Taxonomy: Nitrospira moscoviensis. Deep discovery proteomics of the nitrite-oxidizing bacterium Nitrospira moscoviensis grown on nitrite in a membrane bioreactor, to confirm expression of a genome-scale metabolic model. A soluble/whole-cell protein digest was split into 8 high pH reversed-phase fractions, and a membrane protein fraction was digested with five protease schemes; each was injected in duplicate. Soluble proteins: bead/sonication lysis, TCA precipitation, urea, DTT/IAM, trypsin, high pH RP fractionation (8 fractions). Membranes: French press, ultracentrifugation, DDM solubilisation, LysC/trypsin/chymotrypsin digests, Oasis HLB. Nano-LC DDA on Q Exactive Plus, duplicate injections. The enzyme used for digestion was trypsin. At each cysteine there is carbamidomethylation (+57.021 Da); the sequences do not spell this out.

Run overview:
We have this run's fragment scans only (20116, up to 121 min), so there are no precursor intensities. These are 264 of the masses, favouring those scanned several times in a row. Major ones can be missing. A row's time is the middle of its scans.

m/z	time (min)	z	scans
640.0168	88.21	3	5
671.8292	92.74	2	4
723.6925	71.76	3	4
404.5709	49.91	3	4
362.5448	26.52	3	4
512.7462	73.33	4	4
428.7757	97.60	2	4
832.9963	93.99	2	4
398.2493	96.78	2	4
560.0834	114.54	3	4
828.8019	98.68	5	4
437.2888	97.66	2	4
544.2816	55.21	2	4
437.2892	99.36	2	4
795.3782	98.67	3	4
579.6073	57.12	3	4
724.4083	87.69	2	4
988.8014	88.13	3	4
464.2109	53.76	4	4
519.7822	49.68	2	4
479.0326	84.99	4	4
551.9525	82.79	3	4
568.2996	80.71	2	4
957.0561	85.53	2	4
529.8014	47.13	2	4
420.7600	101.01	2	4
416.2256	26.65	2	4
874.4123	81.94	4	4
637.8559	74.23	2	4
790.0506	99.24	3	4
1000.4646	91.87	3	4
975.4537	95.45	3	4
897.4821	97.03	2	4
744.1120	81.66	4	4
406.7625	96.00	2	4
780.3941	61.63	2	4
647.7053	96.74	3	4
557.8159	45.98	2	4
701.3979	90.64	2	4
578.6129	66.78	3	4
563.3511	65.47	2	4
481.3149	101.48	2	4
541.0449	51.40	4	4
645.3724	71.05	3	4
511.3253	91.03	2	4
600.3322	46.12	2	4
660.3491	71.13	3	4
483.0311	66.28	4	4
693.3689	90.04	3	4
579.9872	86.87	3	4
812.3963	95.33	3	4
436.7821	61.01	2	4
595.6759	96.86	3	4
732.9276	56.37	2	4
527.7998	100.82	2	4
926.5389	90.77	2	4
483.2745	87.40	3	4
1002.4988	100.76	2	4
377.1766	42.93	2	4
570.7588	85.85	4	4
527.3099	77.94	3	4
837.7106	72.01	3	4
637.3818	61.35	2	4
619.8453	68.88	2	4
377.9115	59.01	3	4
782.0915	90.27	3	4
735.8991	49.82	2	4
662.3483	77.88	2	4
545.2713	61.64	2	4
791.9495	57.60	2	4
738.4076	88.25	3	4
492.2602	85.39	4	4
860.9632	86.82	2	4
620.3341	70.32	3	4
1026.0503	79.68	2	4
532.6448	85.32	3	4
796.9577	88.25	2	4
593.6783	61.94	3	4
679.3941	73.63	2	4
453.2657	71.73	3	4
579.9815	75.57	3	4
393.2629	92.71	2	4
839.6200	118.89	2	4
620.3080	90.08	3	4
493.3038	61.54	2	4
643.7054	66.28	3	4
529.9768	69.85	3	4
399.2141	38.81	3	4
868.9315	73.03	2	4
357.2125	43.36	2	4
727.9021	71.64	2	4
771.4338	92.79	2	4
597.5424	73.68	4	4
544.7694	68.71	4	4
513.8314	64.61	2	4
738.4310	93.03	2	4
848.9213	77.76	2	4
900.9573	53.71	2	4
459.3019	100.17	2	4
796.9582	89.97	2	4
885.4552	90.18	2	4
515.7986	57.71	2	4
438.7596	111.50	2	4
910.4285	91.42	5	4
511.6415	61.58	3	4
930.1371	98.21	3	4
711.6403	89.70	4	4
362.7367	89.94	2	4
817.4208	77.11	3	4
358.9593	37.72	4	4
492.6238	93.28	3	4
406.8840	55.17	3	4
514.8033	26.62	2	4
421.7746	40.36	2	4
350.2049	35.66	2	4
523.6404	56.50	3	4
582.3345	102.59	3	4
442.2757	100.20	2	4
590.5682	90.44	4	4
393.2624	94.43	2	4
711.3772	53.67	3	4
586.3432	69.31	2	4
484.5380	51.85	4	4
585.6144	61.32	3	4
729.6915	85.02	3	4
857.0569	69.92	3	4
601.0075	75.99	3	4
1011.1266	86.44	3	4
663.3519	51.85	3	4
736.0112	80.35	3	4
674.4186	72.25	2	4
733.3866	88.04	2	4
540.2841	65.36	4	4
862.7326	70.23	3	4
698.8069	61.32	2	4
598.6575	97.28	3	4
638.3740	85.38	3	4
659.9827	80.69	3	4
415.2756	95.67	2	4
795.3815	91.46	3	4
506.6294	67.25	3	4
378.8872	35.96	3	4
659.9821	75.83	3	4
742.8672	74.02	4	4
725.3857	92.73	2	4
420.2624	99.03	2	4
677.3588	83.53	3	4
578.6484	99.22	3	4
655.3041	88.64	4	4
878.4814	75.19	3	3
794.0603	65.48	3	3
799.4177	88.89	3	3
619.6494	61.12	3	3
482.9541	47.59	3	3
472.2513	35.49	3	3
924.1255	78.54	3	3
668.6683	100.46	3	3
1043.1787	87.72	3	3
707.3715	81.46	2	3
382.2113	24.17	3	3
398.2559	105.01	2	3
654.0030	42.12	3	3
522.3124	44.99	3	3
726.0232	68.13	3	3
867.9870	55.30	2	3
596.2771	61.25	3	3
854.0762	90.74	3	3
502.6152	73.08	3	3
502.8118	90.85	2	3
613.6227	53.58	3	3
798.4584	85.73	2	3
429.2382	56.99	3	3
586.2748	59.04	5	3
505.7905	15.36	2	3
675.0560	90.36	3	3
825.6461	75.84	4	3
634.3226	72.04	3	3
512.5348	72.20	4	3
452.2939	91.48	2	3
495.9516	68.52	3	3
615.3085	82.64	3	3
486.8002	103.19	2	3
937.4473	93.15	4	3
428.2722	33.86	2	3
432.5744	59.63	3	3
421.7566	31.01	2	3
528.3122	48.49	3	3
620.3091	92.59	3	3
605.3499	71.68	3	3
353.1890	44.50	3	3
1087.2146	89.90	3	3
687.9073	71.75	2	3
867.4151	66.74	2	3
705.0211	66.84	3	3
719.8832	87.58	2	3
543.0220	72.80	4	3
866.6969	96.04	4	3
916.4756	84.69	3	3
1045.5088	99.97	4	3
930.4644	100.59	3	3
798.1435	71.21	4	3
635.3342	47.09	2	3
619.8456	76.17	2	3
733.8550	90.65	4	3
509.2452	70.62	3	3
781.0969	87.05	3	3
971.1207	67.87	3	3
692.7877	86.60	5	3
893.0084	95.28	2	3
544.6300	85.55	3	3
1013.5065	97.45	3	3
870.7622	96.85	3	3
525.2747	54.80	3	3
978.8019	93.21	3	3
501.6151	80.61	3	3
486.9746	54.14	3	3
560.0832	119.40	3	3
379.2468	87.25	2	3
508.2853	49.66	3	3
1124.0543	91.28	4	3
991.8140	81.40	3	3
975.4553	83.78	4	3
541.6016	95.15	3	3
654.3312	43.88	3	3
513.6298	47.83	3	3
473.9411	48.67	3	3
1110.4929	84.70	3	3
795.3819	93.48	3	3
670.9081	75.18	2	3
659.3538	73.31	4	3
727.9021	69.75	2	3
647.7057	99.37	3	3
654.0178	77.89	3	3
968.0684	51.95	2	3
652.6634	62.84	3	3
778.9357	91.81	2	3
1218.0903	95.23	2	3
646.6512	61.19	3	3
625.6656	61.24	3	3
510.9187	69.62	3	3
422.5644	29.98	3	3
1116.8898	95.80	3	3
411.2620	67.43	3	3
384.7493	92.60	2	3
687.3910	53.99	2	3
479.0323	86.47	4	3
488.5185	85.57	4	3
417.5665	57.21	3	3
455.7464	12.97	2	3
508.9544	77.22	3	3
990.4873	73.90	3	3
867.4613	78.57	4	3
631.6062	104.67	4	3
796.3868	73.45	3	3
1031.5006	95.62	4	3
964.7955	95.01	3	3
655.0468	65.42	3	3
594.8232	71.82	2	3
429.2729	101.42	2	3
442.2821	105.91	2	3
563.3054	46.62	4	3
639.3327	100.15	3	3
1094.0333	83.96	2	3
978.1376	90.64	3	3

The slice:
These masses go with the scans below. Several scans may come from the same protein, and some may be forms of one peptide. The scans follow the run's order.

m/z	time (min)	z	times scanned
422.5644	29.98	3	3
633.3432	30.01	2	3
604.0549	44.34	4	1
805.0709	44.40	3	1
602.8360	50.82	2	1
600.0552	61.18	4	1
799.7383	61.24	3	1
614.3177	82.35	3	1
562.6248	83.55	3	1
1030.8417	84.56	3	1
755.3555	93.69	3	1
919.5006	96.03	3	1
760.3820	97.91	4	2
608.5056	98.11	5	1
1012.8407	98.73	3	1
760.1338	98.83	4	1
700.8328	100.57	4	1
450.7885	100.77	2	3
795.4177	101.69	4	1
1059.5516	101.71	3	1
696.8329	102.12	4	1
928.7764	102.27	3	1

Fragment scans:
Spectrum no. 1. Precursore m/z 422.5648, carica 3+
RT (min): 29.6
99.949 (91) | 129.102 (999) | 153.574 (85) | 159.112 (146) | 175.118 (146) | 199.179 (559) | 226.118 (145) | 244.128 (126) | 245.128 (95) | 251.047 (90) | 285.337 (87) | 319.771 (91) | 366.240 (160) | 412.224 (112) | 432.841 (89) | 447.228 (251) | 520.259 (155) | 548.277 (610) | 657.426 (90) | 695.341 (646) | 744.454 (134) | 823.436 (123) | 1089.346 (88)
Top candidate: IITDKFTGQSR [99%]
Source protein: Putative RNA-binding protein RbpA (rbpA, A0A0K2GGK5)
Interpreted peaks: y1 = 175.12 | a2 = 199.18 | internal-DK = 244.13 | y7²⁺ = 412.22 | y4 = 447.23 | y9²⁺ = 520.26 | y5 = 548.28 | y6 = 695.34 | y7 = 823.44

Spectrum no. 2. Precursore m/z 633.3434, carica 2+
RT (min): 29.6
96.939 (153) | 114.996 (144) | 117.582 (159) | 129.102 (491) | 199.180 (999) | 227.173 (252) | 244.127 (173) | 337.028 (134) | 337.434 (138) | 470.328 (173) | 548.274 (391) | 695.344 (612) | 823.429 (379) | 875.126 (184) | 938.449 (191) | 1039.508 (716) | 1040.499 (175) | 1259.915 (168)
Same neutral mass as scan 1, in a different charge state and at about the same time. The peaks in common include scan 1's y5, y6 and y7.
Top candidate: IITDKFTGQSR [90%]
Source protein: Putative RNA-binding protein RbpA (rbpA, A0A0K2GGK5)
Interpreted peaks: a2 = 199.18 | b2 = 227.17 | internal-DK = 244.13 | y5 = 548.27 | y6 = 695.34 | y7 = 823.43 | y9 = 1039.51

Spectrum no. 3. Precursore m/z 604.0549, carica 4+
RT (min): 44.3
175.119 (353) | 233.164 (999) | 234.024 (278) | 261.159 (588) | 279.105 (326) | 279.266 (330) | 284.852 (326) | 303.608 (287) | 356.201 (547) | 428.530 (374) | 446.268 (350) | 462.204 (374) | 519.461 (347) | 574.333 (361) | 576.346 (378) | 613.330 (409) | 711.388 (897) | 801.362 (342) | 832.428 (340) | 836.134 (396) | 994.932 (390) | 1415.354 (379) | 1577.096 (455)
Top candidate: AQRPSTCNAM(+15.99)ETLLIHQSIAR [90%]
Source protein: Gamma-glutamyl phosphate reductase (proA, A0A0K2GFW8)
Interpreted peaks: y1 = 175.12 | b3 = 356.20 | y4 = 446.27 | y5 = 574.33 | y10²⁺ = 576.35 | y6 = 711.39 | b7 = 801.36

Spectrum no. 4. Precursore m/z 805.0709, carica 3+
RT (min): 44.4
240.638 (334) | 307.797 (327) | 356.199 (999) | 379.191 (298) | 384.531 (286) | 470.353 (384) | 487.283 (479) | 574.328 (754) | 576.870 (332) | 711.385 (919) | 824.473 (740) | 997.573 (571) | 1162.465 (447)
The same neutral mass as scan 3, in a different charge state and at about the same time. Shared peaks include that scan's b3, y5 and y6.
Top candidate: AQRPSTCNAM(+15.99)ETLLIHQSIAR [60%]
Source protein: Gamma-glutamyl phosphate reductase (proA, A0A0K2GFW8), if the peptide is right
Interpreted peaks: b3 = 356.20 | y5 = 574.33 | y6 = 711.39 | y7 = 824.47

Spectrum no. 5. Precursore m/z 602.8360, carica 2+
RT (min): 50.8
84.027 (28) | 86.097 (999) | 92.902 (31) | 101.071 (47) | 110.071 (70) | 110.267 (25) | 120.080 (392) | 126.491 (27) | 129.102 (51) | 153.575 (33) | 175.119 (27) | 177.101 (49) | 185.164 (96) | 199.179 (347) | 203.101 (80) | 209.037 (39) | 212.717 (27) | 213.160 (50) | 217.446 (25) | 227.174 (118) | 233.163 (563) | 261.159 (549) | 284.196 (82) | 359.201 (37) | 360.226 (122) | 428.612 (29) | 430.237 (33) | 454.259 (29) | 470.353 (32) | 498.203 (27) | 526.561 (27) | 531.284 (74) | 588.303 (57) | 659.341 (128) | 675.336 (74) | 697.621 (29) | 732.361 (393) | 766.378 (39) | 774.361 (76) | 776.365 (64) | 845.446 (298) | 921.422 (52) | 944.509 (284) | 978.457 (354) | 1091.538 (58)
Top candidate: FIVLGSGQVRE [99%]
Source protein: Gamma-glutamyl phosphate reductase (proA, A0A0K2GFW8)
Interpreted peaks: imm. L/I = 86.10 | imm. Q = 101.07 | imm. F = 120.08 | internal-IV-CO = 185.16 | internal-IV = 213.16 | a2 = 233.16 | b2 = 261.16 | b3 = 360.23 | y4 = 531.28 | y5 = 588.30 | y6 = 675.34 | y7 = 732.36 | y8 = 845.45 | y9 = 944.51
Probably mixed in: ILGFDQTARPS (2+), giving y2 = 203.10 | b2 = 227.17 | b3 = 284.20 | y3 = 359.20 | y4 = 430.24 | y6 = 659.34 | y9 = 978.46 | y10 = 1091.54

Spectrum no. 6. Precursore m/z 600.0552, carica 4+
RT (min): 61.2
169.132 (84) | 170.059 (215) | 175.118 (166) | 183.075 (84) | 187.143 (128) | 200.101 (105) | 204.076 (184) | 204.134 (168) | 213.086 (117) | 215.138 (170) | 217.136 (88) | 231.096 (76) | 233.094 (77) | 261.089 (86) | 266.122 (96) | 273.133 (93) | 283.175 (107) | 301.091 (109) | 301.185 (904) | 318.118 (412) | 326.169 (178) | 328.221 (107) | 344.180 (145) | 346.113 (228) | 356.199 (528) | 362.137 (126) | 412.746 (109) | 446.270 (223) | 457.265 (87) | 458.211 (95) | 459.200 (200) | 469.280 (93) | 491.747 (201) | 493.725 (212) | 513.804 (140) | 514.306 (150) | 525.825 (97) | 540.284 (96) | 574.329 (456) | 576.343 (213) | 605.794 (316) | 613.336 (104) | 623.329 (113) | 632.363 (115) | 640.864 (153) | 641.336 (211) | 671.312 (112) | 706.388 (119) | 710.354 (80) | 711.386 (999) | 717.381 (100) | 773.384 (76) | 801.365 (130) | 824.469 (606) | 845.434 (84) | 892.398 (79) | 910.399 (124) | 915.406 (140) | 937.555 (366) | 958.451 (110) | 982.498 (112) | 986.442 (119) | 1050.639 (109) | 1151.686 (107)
Relative to scan 3, the neutral mass is about 16.00 Da lighter. Recurring here: that scan's b3, b7, y1, y4, y5, y6 and y10²⁺.
Top candidate: AQRPSTCNAMETLLIHQSIAR [99%]
Source protein: Gamma-glutamyl phosphate reductase (proA, A0A0K2GFW8)
Interpreted peaks: y1 = 175.12 | b2-NH3 = 183.08 | internal-TL-CO = 187.14 | b2 = 200.10 | internal-ET-H2O = 213.09 | internal-TL = 215.14 | internal-ET = 231.10 | internal-ME-CO = 233.09 | internal-ME = 261.09 | internal-HQ = 266.12 | internal-ETL-H2O = 326.17 | internal-TLL = 328.22 | internal-ETL = 344.18 | b3 = 356.20 | internal-MET = 362.14 | y4 = 446.27 | internal-ETLL = 457.27 | b8²⁺ = 458.21 | y8²⁺ = 469.28 | b9²⁺ = 493.73 | y9²⁺ = 525.83 | b5 = 540.28 | y5 = 574.33 | y10²⁺ = 576.34 | a6 = 613.34 | b6-H2O = 623.33 | y11²⁺ = 640.86 | b6 = 641.34 | y12²⁺ = 706.39 | y6 = 711.39 | b7 = 801.37 | y7 = 824.47 | b8 = 915.41 | y8 = 937.56 | a9 = 958.45 | b9 = 986.44 | y9 = 1050.64 | y10 = 1151.69

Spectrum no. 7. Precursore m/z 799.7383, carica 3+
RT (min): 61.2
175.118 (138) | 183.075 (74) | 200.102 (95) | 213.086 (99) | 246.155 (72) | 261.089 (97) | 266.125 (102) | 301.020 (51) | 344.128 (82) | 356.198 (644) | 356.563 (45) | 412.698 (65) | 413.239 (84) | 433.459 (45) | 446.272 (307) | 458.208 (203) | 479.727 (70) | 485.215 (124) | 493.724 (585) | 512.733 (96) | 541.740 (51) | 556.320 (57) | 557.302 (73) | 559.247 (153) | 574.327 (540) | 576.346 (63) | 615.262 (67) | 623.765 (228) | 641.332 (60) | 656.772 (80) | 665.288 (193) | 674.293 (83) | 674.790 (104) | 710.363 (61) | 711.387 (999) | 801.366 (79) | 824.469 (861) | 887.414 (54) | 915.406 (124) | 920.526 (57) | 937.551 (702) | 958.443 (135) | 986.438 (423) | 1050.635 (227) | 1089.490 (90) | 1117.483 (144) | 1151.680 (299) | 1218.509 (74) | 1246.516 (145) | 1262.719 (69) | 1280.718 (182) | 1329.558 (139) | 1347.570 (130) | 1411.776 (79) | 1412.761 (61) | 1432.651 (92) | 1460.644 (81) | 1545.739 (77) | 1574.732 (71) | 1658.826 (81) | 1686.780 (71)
Same neutral mass as scan 6, in a different charge state and at about the same time. Recurring here: that scan's y4, y5, y6, y7, y8, y9, y10 and y10²⁺.
Top candidate: AQRPSTCNAMETLLIHQSIAR [99%]
Source protein: Gamma-glutamyl phosphate reductase (proA, A0A0K2GFW8)
Interpreted peaks: y1 = 175.12 | b2-NH3 = 183.08 | b2 = 200.10 | y2 = 246.16 | internal-ME = 261.09 | internal-HQ = 266.13 | b3 = 356.20 | y4 = 446.27 | b8²⁺ = 458.21 | b9-NH3²⁺ = 485.22 | b9²⁺ = 493.72 | y5-H2O = 556.32 | y5-NH3 = 557.30 | b10²⁺ = 559.25 | y5 = 574.33 | y10²⁺ = 576.35 | b11²⁺ = 623.77 | b6 = 641.33 | b12-H2O²⁺ = 665.29 | b12²⁺ = 674.29 | b12²⁺ iso1 = 674.79 | y6 = 711.39 | b7 = 801.37 | y7 = 824.47 | a8 = 887.41 | b8 = 915.41 | y8-NH3 = 920.53 | y8 = 937.55 | a9 = 958.44 | b9 = 986.44 | y9 = 1050.64 | a10 = 1089.49 | b10 = 1117.48 | y10 = 1151.68 | b11 = 1246.52 | y11-H2O = 1262.72 | y11 = 1280.72 | b12-H2O = 1329.56 | b12 = 1347.57 | y12 = 1411.78 | a13 = 1432.65 | b13 = 1460.64

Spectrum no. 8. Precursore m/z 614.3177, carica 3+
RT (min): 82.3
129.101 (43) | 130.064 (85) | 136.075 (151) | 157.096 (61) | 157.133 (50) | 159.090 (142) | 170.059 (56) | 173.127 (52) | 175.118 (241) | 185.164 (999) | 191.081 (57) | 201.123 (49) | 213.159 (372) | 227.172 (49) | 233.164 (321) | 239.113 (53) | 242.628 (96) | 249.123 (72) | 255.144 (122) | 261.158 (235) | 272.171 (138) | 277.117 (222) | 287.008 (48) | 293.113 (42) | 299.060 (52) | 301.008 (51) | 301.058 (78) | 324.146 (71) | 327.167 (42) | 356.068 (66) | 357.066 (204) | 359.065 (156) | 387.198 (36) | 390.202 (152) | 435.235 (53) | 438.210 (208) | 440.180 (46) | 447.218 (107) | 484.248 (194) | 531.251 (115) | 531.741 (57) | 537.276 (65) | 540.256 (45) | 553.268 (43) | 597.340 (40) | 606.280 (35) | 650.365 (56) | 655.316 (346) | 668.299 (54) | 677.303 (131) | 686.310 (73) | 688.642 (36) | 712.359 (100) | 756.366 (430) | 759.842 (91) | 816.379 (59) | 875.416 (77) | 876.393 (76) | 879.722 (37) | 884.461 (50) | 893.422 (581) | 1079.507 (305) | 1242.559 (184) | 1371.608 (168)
Top candidate: ALTNHLFSLMDLPPDR at M+1 [90%]
Source protein: Acetyl-coenzyme A carboxylase carboxyl transferase subunit alpha (accA, A0A0K2GBY5)
Interpreted peaks: a2 = 157.13 | y1 = 175.12 | y4²⁺ = 242.63 | y3 = 387.20 | y4 = 484.25 | b5 = 537.28 | y5 = 597.34 | b6 = 650.37 | y6 = 712.36 | b8 = 884.46

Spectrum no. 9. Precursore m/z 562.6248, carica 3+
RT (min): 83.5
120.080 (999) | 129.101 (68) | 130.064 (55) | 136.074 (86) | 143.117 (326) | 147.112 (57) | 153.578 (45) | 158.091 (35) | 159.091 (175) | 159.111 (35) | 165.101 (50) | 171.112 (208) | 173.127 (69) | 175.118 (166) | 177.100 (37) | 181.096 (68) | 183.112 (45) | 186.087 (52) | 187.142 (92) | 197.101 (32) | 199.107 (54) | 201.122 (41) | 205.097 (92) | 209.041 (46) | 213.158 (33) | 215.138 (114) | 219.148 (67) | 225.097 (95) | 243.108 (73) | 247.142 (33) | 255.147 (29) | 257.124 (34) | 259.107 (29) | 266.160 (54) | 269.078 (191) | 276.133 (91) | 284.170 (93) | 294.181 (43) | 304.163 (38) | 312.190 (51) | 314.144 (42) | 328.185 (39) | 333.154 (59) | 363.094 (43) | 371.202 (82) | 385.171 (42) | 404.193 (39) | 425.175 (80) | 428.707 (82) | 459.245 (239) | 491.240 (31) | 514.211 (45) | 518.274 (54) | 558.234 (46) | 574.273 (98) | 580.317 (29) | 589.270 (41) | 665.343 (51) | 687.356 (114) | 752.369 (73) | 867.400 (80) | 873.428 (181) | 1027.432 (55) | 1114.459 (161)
Top candidate: PTLVDTSVWIDHFR [99%]
Source protein: Ribonuclease VapC (vapC, A0A0K2GFB8)
Interpreted peaks: imm. F = 120.08 | y1-NH3 = 158.09 | imm. W = 159.09 | a2 = 171.11 | y1 = 175.12 | b2-H2O = 181.10 | internal-TL-CO = 187.14 | b2 = 199.11 | internal-LV = 213.16 | internal-TL = 215.14 | b3-H2O = 294.18 | b3 = 312.19 | internal-LVD = 328.19 | y6-NH3²⁺ = 428.71 | y3 = 459.25 | y4 = 574.27 | y5 = 687.36 | y6 = 873.43
Probably mixed in: FQGANAEVFGISCDSFFSHK (4+), giving y1 = 147.11 | b2 = 276.13 | y2 = 284.17 | b3 = 333.15 | y3 = 371.20 | b4 = 404.19 | y4 = 518.27 | b6 = 589.27 | y5 = 665.34 | y6 = 752.37 | y7 = 867.40 | y8 = 1027.43 | y9 = 1114.46

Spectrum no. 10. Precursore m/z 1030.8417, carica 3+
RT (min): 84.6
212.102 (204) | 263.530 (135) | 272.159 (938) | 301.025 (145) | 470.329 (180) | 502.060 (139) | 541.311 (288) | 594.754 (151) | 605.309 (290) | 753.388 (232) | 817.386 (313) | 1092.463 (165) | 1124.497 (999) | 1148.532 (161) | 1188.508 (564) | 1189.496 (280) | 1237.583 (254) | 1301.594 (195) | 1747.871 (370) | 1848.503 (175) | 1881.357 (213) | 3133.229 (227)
Top candidate: SLALQGADILCHPSNLVLPNCPDSM(+15.99)PVR [60%]
Source protein: Putative N-carbamoyl-D-amino acid hydrolase (NITMOv2_3595, A0A0K2GHA1), if the peptide is right
Interpreted peaks: b3 = 272.16 | y5-CH4SO = 541.31 | y10²⁺ = 594.75 | y5 = 605.31 | y7-CH4SO = 753.39 | y7 = 817.39 | y10 = 1188.51 | y11 = 1301.59 | y16-CH4SO = 1747.87

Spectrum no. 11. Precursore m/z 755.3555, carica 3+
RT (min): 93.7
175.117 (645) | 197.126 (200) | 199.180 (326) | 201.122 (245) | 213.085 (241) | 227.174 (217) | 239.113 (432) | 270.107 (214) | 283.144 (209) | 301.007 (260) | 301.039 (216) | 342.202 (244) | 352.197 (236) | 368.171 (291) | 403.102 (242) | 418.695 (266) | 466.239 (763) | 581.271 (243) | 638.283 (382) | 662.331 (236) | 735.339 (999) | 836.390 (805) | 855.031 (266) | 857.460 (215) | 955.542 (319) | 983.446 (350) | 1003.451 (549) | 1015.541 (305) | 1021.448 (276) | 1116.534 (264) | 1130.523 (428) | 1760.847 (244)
Top candidate: THLFYEETLFFTPGDSGFR [99%]
Source protein: Putative N-carbamoyl-D-amino acid hydrolase (NITMOv2_3595, A0A0K2GHA1)
Interpreted peaks: y1 = 175.12 | b2 = 239.11 | internal-PGD = 270.11 | b3 = 352.20 | y7²⁺ = 368.17 | y8²⁺ = 418.70 | y4 = 466.24 | y5 = 581.27 | y6 = 638.28 | b5 = 662.33 | y7 = 735.34 | y8 = 836.39 | y9 = 983.45 | b8-H2O = 1003.45 | b8 = 1021.45 | b9-H2O = 1116.53 | y10 = 1130.52

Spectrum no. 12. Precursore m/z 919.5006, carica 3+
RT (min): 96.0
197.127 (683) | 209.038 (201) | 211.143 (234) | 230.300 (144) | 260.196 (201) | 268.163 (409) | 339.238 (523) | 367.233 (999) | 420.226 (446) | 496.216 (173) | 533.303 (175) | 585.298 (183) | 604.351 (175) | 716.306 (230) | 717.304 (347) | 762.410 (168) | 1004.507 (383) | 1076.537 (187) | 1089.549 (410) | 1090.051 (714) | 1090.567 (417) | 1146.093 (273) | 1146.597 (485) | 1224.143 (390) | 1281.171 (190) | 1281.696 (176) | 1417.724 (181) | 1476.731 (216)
Top candidate: VPIGVIGIIYESRPNVTADSAALCLK [90%]
Source protein: Gamma-glutamyl phosphate reductase (proA, A0A0K2GFW8)
Interpreted peaks: b2 = 197.13 | internal-PI = 211.14 | y2 = 260.20 | internal-PIG = 268.16 | a4 = 339.24 | b4 = 367.23 | y3 = 420.23 | y4 = 533.30 | y5 = 604.35 | y7 = 762.41 | y18²⁺ = 1004.51 | y20²⁺ = 1089.55 | y20²⁺ iso1 = 1090.05 | y21²⁺ = 1146.09 | y21²⁺ iso1 = 1146.60 | y23²⁺ = 1224.14

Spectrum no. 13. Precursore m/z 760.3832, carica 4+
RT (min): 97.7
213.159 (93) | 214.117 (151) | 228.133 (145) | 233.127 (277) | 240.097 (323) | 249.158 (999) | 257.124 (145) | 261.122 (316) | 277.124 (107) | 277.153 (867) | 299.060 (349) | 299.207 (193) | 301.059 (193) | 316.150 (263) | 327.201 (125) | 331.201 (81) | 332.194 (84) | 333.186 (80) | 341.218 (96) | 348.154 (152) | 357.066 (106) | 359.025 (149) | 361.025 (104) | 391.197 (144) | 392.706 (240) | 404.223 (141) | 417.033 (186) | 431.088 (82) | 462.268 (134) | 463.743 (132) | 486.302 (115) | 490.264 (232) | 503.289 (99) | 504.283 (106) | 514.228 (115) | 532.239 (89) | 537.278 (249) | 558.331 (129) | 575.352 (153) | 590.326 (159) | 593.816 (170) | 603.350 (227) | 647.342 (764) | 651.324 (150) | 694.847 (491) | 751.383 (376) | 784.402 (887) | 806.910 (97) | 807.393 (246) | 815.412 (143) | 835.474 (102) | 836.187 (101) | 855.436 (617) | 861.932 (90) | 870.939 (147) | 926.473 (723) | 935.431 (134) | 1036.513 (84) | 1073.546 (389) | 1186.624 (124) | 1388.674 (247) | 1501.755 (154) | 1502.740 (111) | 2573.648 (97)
Top candidate: IYVGGLPYSTTEQQLSDLFAAHGSVASAR [99%]
Source protein: Putative RNA-binding protein RbpA (rbpA, A0A0K2GGK5)
Interpreted peaks: internal-VGG = 214.12 | internal-GGL = 228.13 | internal-PY-CO = 233.13 | a2 = 249.16 | internal-QQ = 257.12 | internal-PY = 261.12 | b2 = 277.15 | internal-LSD = 316.15 | internal-VGGL = 327.20 | internal-LFA = 332.19 | y3 = 333.19 | internal-PYS = 348.15 | y8²⁺ = 392.71 | y4 = 404.22 | a5 = 462.27 | y10²⁺ = 463.74 | b5 = 490.26 | y5 = 503.29 | y11²⁺ = 537.28 | a6 = 575.35 | y6 = 590.33 | y12²⁺ = 593.82 | b6 = 603.35 | y7 = 647.34 | y13²⁺ = 651.32 | y14²⁺ = 694.85 | y15²⁺ = 751.38 | y8 = 784.40 | y16-NH3²⁺ = 806.91 | y16²⁺ = 815.41 | y9 = 855.44 | y17-NH3²⁺ = 870.94 | y10 = 926.47 | y20-NH3²⁺ = 1036.51 | y11 = 1073.55 | y12 = 1186.62 | y14 = 1388.67 | y15 = 1501.76

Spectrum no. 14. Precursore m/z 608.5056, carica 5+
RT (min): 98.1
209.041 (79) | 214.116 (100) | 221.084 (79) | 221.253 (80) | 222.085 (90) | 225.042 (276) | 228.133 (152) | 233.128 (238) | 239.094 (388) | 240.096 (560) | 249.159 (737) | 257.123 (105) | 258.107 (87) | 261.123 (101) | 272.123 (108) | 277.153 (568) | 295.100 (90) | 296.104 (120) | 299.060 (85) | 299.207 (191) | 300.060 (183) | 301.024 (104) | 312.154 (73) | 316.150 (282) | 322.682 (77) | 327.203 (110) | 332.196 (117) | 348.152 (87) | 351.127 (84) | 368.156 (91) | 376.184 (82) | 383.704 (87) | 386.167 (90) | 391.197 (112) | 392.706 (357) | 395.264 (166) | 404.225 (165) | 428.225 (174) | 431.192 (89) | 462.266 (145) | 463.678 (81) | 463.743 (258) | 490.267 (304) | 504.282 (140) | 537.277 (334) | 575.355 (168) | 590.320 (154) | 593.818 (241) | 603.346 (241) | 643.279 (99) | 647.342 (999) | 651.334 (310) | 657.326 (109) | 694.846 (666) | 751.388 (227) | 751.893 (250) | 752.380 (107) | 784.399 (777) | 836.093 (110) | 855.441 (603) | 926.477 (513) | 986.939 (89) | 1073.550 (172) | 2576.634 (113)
The same neutral mass as scan 13, at another charge and at about the same time. Shared peaks include that scan's y10, y10²⁺, y11, y11²⁺, y12²⁺, y13²⁺, y14²⁺ and y15²⁺.
Top candidate: IYVGGLPYSTTEQQLSDLFAAHGSVASAR [99%]
Source protein: Putative RNA-binding protein RbpA (rbpA, A0A0K2GGK5)
Interpreted peaks: internal-VGG = 214.12 | internal-GGL = 228.13 | internal-PY-CO = 233.13 | internal-EQ-H2O = 240.10 | a2 = 249.16 | internal-QQ = 257.12 | internal-EQ = 258.11 | internal-PY = 261.12 | b2 = 277.15 | internal-LSD = 316.15 | internal-VGGL = 327.20 | internal-LFA = 332.20 | internal-PYS = 348.15 | internal-EQQ-H2O = 368.16 | internal-DLF = 376.18 | y8-H2O²⁺ = 383.70 | internal-EQQ = 386.17 | y8²⁺ = 392.71 | y4 = 404.23 | y9²⁺ = 428.23 | a5 = 462.27 | y10²⁺ = 463.74 | b5 = 490.27 | y11²⁺ = 537.28 | a6 = 575.36 | y6 = 590.32 | y12²⁺ = 593.82 | b6 = 603.35 | y7 = 647.34 | y13²⁺ = 651.33 | y14²⁺ = 694.85 | y15²⁺ = 751.39 | y15²⁺ iso1 = 751.89 | y8 = 784.40 | y9 = 855.44 | y10 = 926.48 | y11 = 1073.55

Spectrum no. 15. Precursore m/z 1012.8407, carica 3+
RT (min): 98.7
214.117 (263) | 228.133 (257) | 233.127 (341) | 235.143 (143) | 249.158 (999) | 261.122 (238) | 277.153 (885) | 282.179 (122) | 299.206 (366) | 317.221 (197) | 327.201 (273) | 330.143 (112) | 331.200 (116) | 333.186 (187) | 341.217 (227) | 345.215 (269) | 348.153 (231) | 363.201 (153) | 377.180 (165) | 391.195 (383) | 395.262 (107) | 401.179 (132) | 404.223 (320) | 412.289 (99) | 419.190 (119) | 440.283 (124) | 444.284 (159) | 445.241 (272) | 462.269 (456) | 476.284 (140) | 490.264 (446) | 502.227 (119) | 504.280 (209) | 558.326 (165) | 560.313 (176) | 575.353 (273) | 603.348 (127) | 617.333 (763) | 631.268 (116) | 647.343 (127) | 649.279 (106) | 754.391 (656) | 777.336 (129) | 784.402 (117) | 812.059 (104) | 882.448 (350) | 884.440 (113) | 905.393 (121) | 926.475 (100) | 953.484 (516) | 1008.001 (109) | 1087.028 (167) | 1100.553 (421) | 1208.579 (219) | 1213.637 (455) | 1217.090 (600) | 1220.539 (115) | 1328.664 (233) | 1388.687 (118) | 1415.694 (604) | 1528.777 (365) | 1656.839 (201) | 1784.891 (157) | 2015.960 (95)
Top candidate: IYVGGLPYSATEQQLSDLFAQHGGVASAR at M+1 [99%]
Source protein: a variant or close relative of Putative RNA-binding protein RbpA (rbpA, A0A0K2GGK5)
Interpreted peaks: internal-VGG = 214.12 | internal-GGL = 228.13 | internal-PY-CO = 233.13 | a2 = 249.16 | internal-PY = 261.12 | b2 = 277.15 | internal-VGGL = 327.20 | internal-PYS-H2O = 330.14 | y3 = 333.19 | internal-PYS = 348.15 | internal-YVGG = 377.18 | y4 = 404.22 | internal-PYSA = 419.19 | a5 = 462.27 | b5 = 490.26 | y6 = 560.31 | a6 = 575.35 | b6 = 603.35 | y7 = 617.33 | internal-PYSATE = 649.28 | y8 = 754.39 | y9 = 882.45 | y17-NH3²⁺ = 884.44 | y10 = 953.48 | y19²⁺ = 1008.00 | y21²⁺ = 1087.03 | y11 = 1100.55 | y23-NH3²⁺ = 1208.58 | y12 = 1213.64 | y23²⁺ = 1217.09 | y13 = 1328.66 | y14 = 1415.69 | y15 = 1528.78 | y16 = 1656.84 | y17 = 1784.89

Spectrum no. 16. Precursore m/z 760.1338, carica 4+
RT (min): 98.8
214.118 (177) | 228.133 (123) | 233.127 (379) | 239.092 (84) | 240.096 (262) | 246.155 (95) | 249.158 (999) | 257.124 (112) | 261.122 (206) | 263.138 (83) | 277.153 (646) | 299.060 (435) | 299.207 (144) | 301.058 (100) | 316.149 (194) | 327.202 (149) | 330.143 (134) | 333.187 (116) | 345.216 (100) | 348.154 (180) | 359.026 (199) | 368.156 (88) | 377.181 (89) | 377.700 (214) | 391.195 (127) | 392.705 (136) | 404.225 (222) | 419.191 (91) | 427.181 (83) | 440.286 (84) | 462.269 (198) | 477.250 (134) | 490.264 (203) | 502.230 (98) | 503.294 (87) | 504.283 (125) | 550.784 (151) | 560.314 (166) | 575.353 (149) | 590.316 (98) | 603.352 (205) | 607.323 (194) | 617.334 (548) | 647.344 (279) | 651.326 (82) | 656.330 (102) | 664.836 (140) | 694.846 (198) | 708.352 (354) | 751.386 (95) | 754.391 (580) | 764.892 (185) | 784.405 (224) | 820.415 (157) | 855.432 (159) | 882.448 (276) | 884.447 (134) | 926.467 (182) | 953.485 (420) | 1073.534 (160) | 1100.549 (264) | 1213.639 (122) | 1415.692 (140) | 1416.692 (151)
Top candidate: IYVGGLPYSATEQQLSDLFAQHGGVASAR at M+2 [98%]
Source protein: a variant or close relative of Putative RNA-binding protein RbpA (rbpA, A0A0K2GGK5)
Interpreted peaks: internal-VGG = 214.12 | internal-GGL = 228.13 | internal-PY-CO = 233.13 | y2 = 246.16 | a2 = 249.16 | internal-QQ = 257.12 | internal-PY = 261.12 | internal-YV = 263.14 | b2 = 277.15 | internal-LSD = 316.15 | internal-VGGL = 327.20 | internal-PYS-H2O = 330.14 | y3 = 333.19 | internal-PYS = 348.15 | internal-YVGG = 377.18 | y8²⁺ = 377.70 | y4 = 404.23 | internal-PYSA = 419.19 | a5 = 462.27 | y10²⁺ = 477.25 | b5 = 490.26 | y5 = 503.29 | y11²⁺ = 550.78 | y6 = 560.31 | a6 = 575.35 | b6 = 603.35 | y12²⁺ = 607.32 | y7 = 617.33 | y13-NH3²⁺ = 656.33 | y13²⁺ = 664.84 | y14²⁺ = 708.35 | y8 = 754.39 | y15²⁺ = 764.89 | y16-NH3²⁺ = 820.42 | y9 = 882.45 | y17-NH3²⁺ = 884.45 | y10 = 953.49 | y11 = 1100.55 | y12 = 1213.64 | y14 = 1415.69 | y14 iso1 = 1416.69

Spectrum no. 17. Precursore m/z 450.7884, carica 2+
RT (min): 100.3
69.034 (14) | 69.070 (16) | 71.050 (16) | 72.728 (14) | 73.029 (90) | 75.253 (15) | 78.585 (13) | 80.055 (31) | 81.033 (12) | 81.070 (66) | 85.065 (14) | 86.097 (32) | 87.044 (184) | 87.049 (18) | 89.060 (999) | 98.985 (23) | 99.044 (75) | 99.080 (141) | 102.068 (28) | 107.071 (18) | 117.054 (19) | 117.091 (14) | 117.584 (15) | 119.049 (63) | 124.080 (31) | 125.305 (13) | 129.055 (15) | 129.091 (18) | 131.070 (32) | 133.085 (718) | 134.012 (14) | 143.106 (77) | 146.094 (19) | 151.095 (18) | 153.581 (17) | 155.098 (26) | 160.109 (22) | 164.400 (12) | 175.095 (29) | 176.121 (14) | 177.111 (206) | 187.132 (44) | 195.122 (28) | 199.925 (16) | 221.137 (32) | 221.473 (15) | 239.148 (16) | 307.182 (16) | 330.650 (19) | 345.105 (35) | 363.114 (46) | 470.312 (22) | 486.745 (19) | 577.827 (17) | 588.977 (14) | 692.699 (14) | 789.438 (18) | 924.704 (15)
Top candidate: none found

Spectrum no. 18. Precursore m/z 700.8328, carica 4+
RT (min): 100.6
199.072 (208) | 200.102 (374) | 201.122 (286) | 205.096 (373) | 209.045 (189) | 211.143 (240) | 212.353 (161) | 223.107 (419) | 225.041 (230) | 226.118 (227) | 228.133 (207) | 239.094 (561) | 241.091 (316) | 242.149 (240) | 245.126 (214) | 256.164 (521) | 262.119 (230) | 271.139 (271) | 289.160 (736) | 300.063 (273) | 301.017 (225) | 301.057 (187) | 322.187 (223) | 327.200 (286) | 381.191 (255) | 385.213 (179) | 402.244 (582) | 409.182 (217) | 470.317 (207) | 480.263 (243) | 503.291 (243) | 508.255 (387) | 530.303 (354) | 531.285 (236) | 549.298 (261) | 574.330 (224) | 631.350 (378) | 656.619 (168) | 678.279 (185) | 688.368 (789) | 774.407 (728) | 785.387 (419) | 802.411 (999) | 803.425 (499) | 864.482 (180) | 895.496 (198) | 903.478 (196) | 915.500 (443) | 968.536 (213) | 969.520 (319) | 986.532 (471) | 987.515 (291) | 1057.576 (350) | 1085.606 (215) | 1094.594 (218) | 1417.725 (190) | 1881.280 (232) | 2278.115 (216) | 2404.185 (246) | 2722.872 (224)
Top candidate: GFGFVEM(+15.99)SSDSEAQAAIAALNGTQLGGR [90%]
Source protein: Putative RNA-binding protein RbpA (rbpA, A0A0K2GGK5)
Interpreted peaks: b2 = 205.10 | internal-LGG = 228.13 | internal-AAI = 256.16 | b3 = 262.12 | internal-AQA = 271.14 | y3 = 289.16 | internal-AAIA = 327.20 | a4 = 381.19 | y4-NH3 = 385.21 | y4 = 402.24 | b4 = 409.18 | b5 = 508.26 | y5 = 530.30 | y6 = 631.35 | y7 = 688.37 | y8-NH3 = 785.39 | y8 = 802.41 | y9 = 915.50 | y10-H2O = 968.54 | y10-NH3 = 969.52 | y10 = 986.53 | y11 = 1057.58

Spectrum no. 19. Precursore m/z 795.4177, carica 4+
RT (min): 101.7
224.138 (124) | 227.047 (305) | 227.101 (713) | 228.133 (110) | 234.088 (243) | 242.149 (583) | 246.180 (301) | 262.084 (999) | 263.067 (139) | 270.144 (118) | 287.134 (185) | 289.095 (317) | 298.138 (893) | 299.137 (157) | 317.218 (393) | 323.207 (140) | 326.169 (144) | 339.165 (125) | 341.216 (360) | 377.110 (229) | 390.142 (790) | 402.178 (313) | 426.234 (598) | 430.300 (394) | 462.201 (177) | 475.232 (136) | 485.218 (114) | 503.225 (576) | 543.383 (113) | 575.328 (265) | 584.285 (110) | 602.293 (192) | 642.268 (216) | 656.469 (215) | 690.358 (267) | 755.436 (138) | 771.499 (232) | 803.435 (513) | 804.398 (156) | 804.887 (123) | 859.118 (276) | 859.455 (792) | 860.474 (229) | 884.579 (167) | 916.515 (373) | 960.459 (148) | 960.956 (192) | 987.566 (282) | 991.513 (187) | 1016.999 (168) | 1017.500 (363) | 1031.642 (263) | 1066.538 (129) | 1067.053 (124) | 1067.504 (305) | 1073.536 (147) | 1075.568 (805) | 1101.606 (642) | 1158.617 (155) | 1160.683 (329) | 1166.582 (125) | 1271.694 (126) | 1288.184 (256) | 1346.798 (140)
Top candidate: TCQLVPEAKPATEQDYGKEFLDLILAVK at M+2 [99%]
Source protein: Gamma-glutamyl phosphate reductase (proA, A0A0K2GFW8)
Interpreted peaks: internal-PE = 227.10 | a2 = 234.09 | internal-QL = 242.15 | y2 = 246.18 | b2 = 262.08 | internal-PAT = 270.14 | internal-CQ = 289.10 | internal-PEA = 298.14 | y3 = 317.22 | internal-VPE = 326.17 | internal-QLV = 341.22 | b3 = 390.14 | internal-CQL = 402.18 | internal-PEAK = 426.23 | y4 = 430.30 | a4 = 475.23 | b4-H2O = 485.22 | b4 = 503.23 | y5 = 543.38 | b5-H2O = 584.29 | b5 = 602.29 | internal-PATEQD = 642.27 | y6 = 656.47 | y7 = 771.50 | y14-H2O²⁺ = 803.44 | y23³⁺ = 859.12 | y23³⁺ iso1 = 859.46 | y8 = 884.58 | y17²⁺ = 991.51 | y9 = 1031.64 | y19-NH3²⁺ = 1067.05 | y19²⁺ = 1075.57 | y10 = 1160.68 | y23²⁺ = 1288.18

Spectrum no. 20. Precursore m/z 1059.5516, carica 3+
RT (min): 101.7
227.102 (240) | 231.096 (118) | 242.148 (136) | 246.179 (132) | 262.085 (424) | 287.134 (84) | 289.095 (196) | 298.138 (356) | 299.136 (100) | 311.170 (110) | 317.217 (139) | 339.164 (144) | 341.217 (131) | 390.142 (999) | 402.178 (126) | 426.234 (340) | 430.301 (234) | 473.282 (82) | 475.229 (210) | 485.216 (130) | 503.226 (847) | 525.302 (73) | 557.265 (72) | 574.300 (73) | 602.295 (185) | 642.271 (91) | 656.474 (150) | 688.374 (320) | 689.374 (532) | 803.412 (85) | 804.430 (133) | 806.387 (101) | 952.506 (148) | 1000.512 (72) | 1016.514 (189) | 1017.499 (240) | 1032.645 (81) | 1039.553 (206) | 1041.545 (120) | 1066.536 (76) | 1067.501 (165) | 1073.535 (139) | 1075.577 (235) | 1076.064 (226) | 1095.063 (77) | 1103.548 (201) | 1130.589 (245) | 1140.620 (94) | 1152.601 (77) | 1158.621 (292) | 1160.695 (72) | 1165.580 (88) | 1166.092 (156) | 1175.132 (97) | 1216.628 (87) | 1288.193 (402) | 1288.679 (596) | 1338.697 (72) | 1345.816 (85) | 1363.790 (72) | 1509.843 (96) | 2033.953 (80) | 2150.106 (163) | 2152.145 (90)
Top candidate: TCQLVPEAKPATEQDYGKEFLDLILAVK [90%]
Source protein: Gamma-glutamyl phosphate reductase (proA, A0A0K2GFW8)
Interpreted peaks: y2 = 246.18 | b2 = 262.09 | internal-PEA = 298.14 | y3 = 317.22 | internal-QLV = 341.22 | b3 = 390.14 | internal-CQL = 402.18 | internal-PEAK = 426.23 | y4 = 430.30 | a4 = 475.23 | b4-H2O = 485.22 | b4 = 503.23 | a5 = 574.30 | b5 = 602.30 | internal-PATEQD = 642.27 | y6 = 656.47 | y19²⁺ = 1075.58 | y10 = 1160.70 | y21²⁺ = 1175.13 | y23²⁺ = 1288.19 | y12 = 1345.82 | y19 = 2150.11

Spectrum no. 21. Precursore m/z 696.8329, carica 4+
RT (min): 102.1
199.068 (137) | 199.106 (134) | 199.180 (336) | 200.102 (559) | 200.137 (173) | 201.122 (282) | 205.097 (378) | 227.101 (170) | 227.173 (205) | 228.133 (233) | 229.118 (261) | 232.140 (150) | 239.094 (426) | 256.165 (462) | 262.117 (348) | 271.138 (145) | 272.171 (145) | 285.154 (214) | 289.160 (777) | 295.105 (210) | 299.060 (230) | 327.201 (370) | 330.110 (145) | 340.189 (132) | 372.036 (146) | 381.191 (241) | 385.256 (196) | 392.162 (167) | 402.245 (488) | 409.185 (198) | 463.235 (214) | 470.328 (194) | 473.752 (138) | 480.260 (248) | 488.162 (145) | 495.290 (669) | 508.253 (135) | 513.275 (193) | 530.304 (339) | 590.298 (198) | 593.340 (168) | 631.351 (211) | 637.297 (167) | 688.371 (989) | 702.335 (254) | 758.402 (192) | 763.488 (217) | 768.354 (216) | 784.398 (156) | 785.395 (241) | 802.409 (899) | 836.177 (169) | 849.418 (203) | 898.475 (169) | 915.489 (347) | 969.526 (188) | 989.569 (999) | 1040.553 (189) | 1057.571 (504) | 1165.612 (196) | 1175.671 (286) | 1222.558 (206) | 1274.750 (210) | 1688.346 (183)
Relative to scan 18, this peptide measures about 16.00 Da lighter. Recurring here: scan 18's y3, y4, y5, y6, y7, y8, y9 and y11.
Top candidate: GFGFVEMSSDSEAQAAIAALNGTQLGGR [99%]
Source protein: Putative RNA-binding protein RbpA (rbpA, A0A0K2GGK5)
Interpreted peaks: b2 = 205.10 | internal-LGG = 228.13 | y2 = 232.14 | internal-AAI = 256.17 | b3 = 262.12 | internal-AQA = 271.14 | internal-LNG = 285.15 | y3 = 289.16 | internal-AAIA = 327.20 | a4 = 381.19 | y4 = 402.25 | b4 = 409.19 | a5 = 480.26 | b5 = 508.25 | y5-NH3 = 513.28 | y5 = 530.30 | y6 = 631.35 | b6 = 637.30 | y7 = 688.37 | y8-H2O = 784.40 | y8-NH3 = 785.40 | y8 = 802.41 | y9-NH3 = 898.48 | y9 = 915.49 | y11-NH3 = 1040.55 | y11 = 1057.57

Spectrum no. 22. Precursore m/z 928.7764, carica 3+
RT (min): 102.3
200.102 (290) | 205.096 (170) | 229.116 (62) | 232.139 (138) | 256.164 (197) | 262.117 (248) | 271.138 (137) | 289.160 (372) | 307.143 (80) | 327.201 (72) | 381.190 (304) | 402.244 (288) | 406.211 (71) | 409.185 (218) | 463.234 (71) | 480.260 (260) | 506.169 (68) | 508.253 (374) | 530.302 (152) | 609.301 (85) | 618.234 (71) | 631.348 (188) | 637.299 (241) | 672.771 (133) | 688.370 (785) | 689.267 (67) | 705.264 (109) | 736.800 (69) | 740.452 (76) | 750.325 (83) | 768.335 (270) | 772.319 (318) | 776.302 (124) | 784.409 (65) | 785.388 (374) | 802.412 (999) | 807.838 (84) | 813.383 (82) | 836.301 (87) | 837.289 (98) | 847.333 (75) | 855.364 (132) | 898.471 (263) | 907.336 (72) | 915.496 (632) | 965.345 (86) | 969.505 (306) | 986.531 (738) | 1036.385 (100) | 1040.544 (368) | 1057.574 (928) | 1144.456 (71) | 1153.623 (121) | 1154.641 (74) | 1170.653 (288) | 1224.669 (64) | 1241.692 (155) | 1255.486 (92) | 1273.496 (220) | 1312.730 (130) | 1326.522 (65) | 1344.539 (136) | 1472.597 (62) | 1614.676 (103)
Same neutral mass as scan 21, at another charge and at about the same time. The peaks in common include scan 21's y3, y4, y5, y6, y7, y8, y9 and y11.
Top candidate: GFGFVEMSSDSEAQAAIAALNGTQLGGR [99%]
Source protein: Putative RNA-binding protein RbpA (rbpA, A0A0K2GGK5)
Interpreted peaks: internal-AQ = 200.10 | b2 = 205.10 | internal-VE = 229.12 | y2 = 232.14 | internal-AAI = 256.16 | b3 = 262.12 | internal-AQA = 271.14 | y3 = 289.16 | internal-AAIA = 327.20 | a4 = 381.19 | y4 = 402.24 | b4 = 409.19 | a5 = 480.26 | b5 = 508.25 | y5 = 530.30 | a6 = 609.30 | y6 = 631.35 | b6 = 637.30 | y7 = 688.37 | b7-H2O = 750.33 | b7 = 768.34 | y8-H2O = 784.41 | y8-NH3 = 785.39 | y8 = 802.41 | b8 = 855.36 | y9-NH3 = 898.47 | y9 = 915.50 | y10-NH3 = 969.51 | y10 = 986.53 | y11-NH3 = 1040.54 | y11 = 1057.57 | b11 = 1144.46 | y12-NH3 = 1153.62 | y12 = 1170.65 | y13-NH3 = 1224.67 | y13 = 1241.69 | b12-H2O = 1255.49 | b12 = 1273.50 | y14 = 1312.73 | b13-H2O = 1326.52 | b13 = 1344.54 | b14 = 1472.60 | b16 = 1614.68

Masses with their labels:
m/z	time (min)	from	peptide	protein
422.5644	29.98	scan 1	IITDKFTGQSR	rbpA
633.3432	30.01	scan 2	IITDKFTGQSR	rbpA
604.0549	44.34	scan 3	AQRPSTCNAM(+15.99)ETLLIHQSIAR	proA
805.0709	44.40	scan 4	AQRPSTCNAM(+15.99)ETLLIHQSIAR (uncertain)	proA, if the peptide is right
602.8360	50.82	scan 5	FIVLGSGQVRE	proA
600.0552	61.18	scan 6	AQRPSTCNAMETLLIHQSIAR	proA
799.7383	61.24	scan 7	AQRPSTCNAMETLLIHQSIAR	proA
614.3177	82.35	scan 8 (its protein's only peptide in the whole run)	ALTNHLFSLMDLPPDR at M+1	accA (rests on one peptide)
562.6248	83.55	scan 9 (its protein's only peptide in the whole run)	PTLVDTSVWIDHFR	vapC (rests on one peptide)
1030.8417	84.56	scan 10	SLALQGADILCHPSNLVLPNCPDSM(+15.99)PVR (uncertain)	Putative N-carbamoyl-D-amino acid hydrolase (A0A0K2GHA1), if the peptide is right
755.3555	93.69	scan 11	THLFYEETLFFTPGDSGFR	Putative N-carbamoyl-D-amino acid hydrolase (A0A0K2GHA1)
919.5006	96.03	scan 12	VPIGVIGIIYESRPNVTADSAALCLK	proA
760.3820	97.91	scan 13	IYVGGLPYSTTEQQLSDLFAAHGSVASAR	rbpA
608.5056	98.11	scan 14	IYVGGLPYSTTEQQLSDLFAAHGSVASAR	rbpA
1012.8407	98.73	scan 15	IYVGGLPYSATEQQLSDLFAQHGGVASAR at M+1	a variant or close relative of rbpA
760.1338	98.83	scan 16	IYVGGLPYSATEQQLSDLFAQHGGVASAR at M+2	a variant or close relative of rbpA
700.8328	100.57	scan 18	GFGFVEM(+15.99)SSDSEAQAAIAALNGTQLGGR	rbpA
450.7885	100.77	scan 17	probably a PEG-type polymer or detergent, one of a series 44.026 Da apart in neutral mass	-
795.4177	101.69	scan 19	TCQLVPEAKPATEQDYGKEFLDLILAVK at M+2	proA
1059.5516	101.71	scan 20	TCQLVPEAKPATEQDYGKEFLDLILAVK	proA
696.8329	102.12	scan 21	GFGFVEMSSDSEAQAAIAALNGTQLGGR	rbpA
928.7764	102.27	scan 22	GFGFVEMSSDSEAQAAIAALNGTQLGGR	rbpA

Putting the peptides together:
- Scans 1, 2, 13, 14, 15, 16, 18, 21 and 22: 4 peptides of Putative RNA-binding protein RbpA (rbpA, A0A0K2GGK5) or of its close relatives.
- Scans 3, 5, 6, 7, 12, 19 and 20: 4 peptides of Gamma-glutamyl phosphate reductase (proA, A0A0K2GFW8). These scans cover residues 134-159, 271-291, 314-341 and 427-437 of its 437 residues. Scan 4 may belong here too.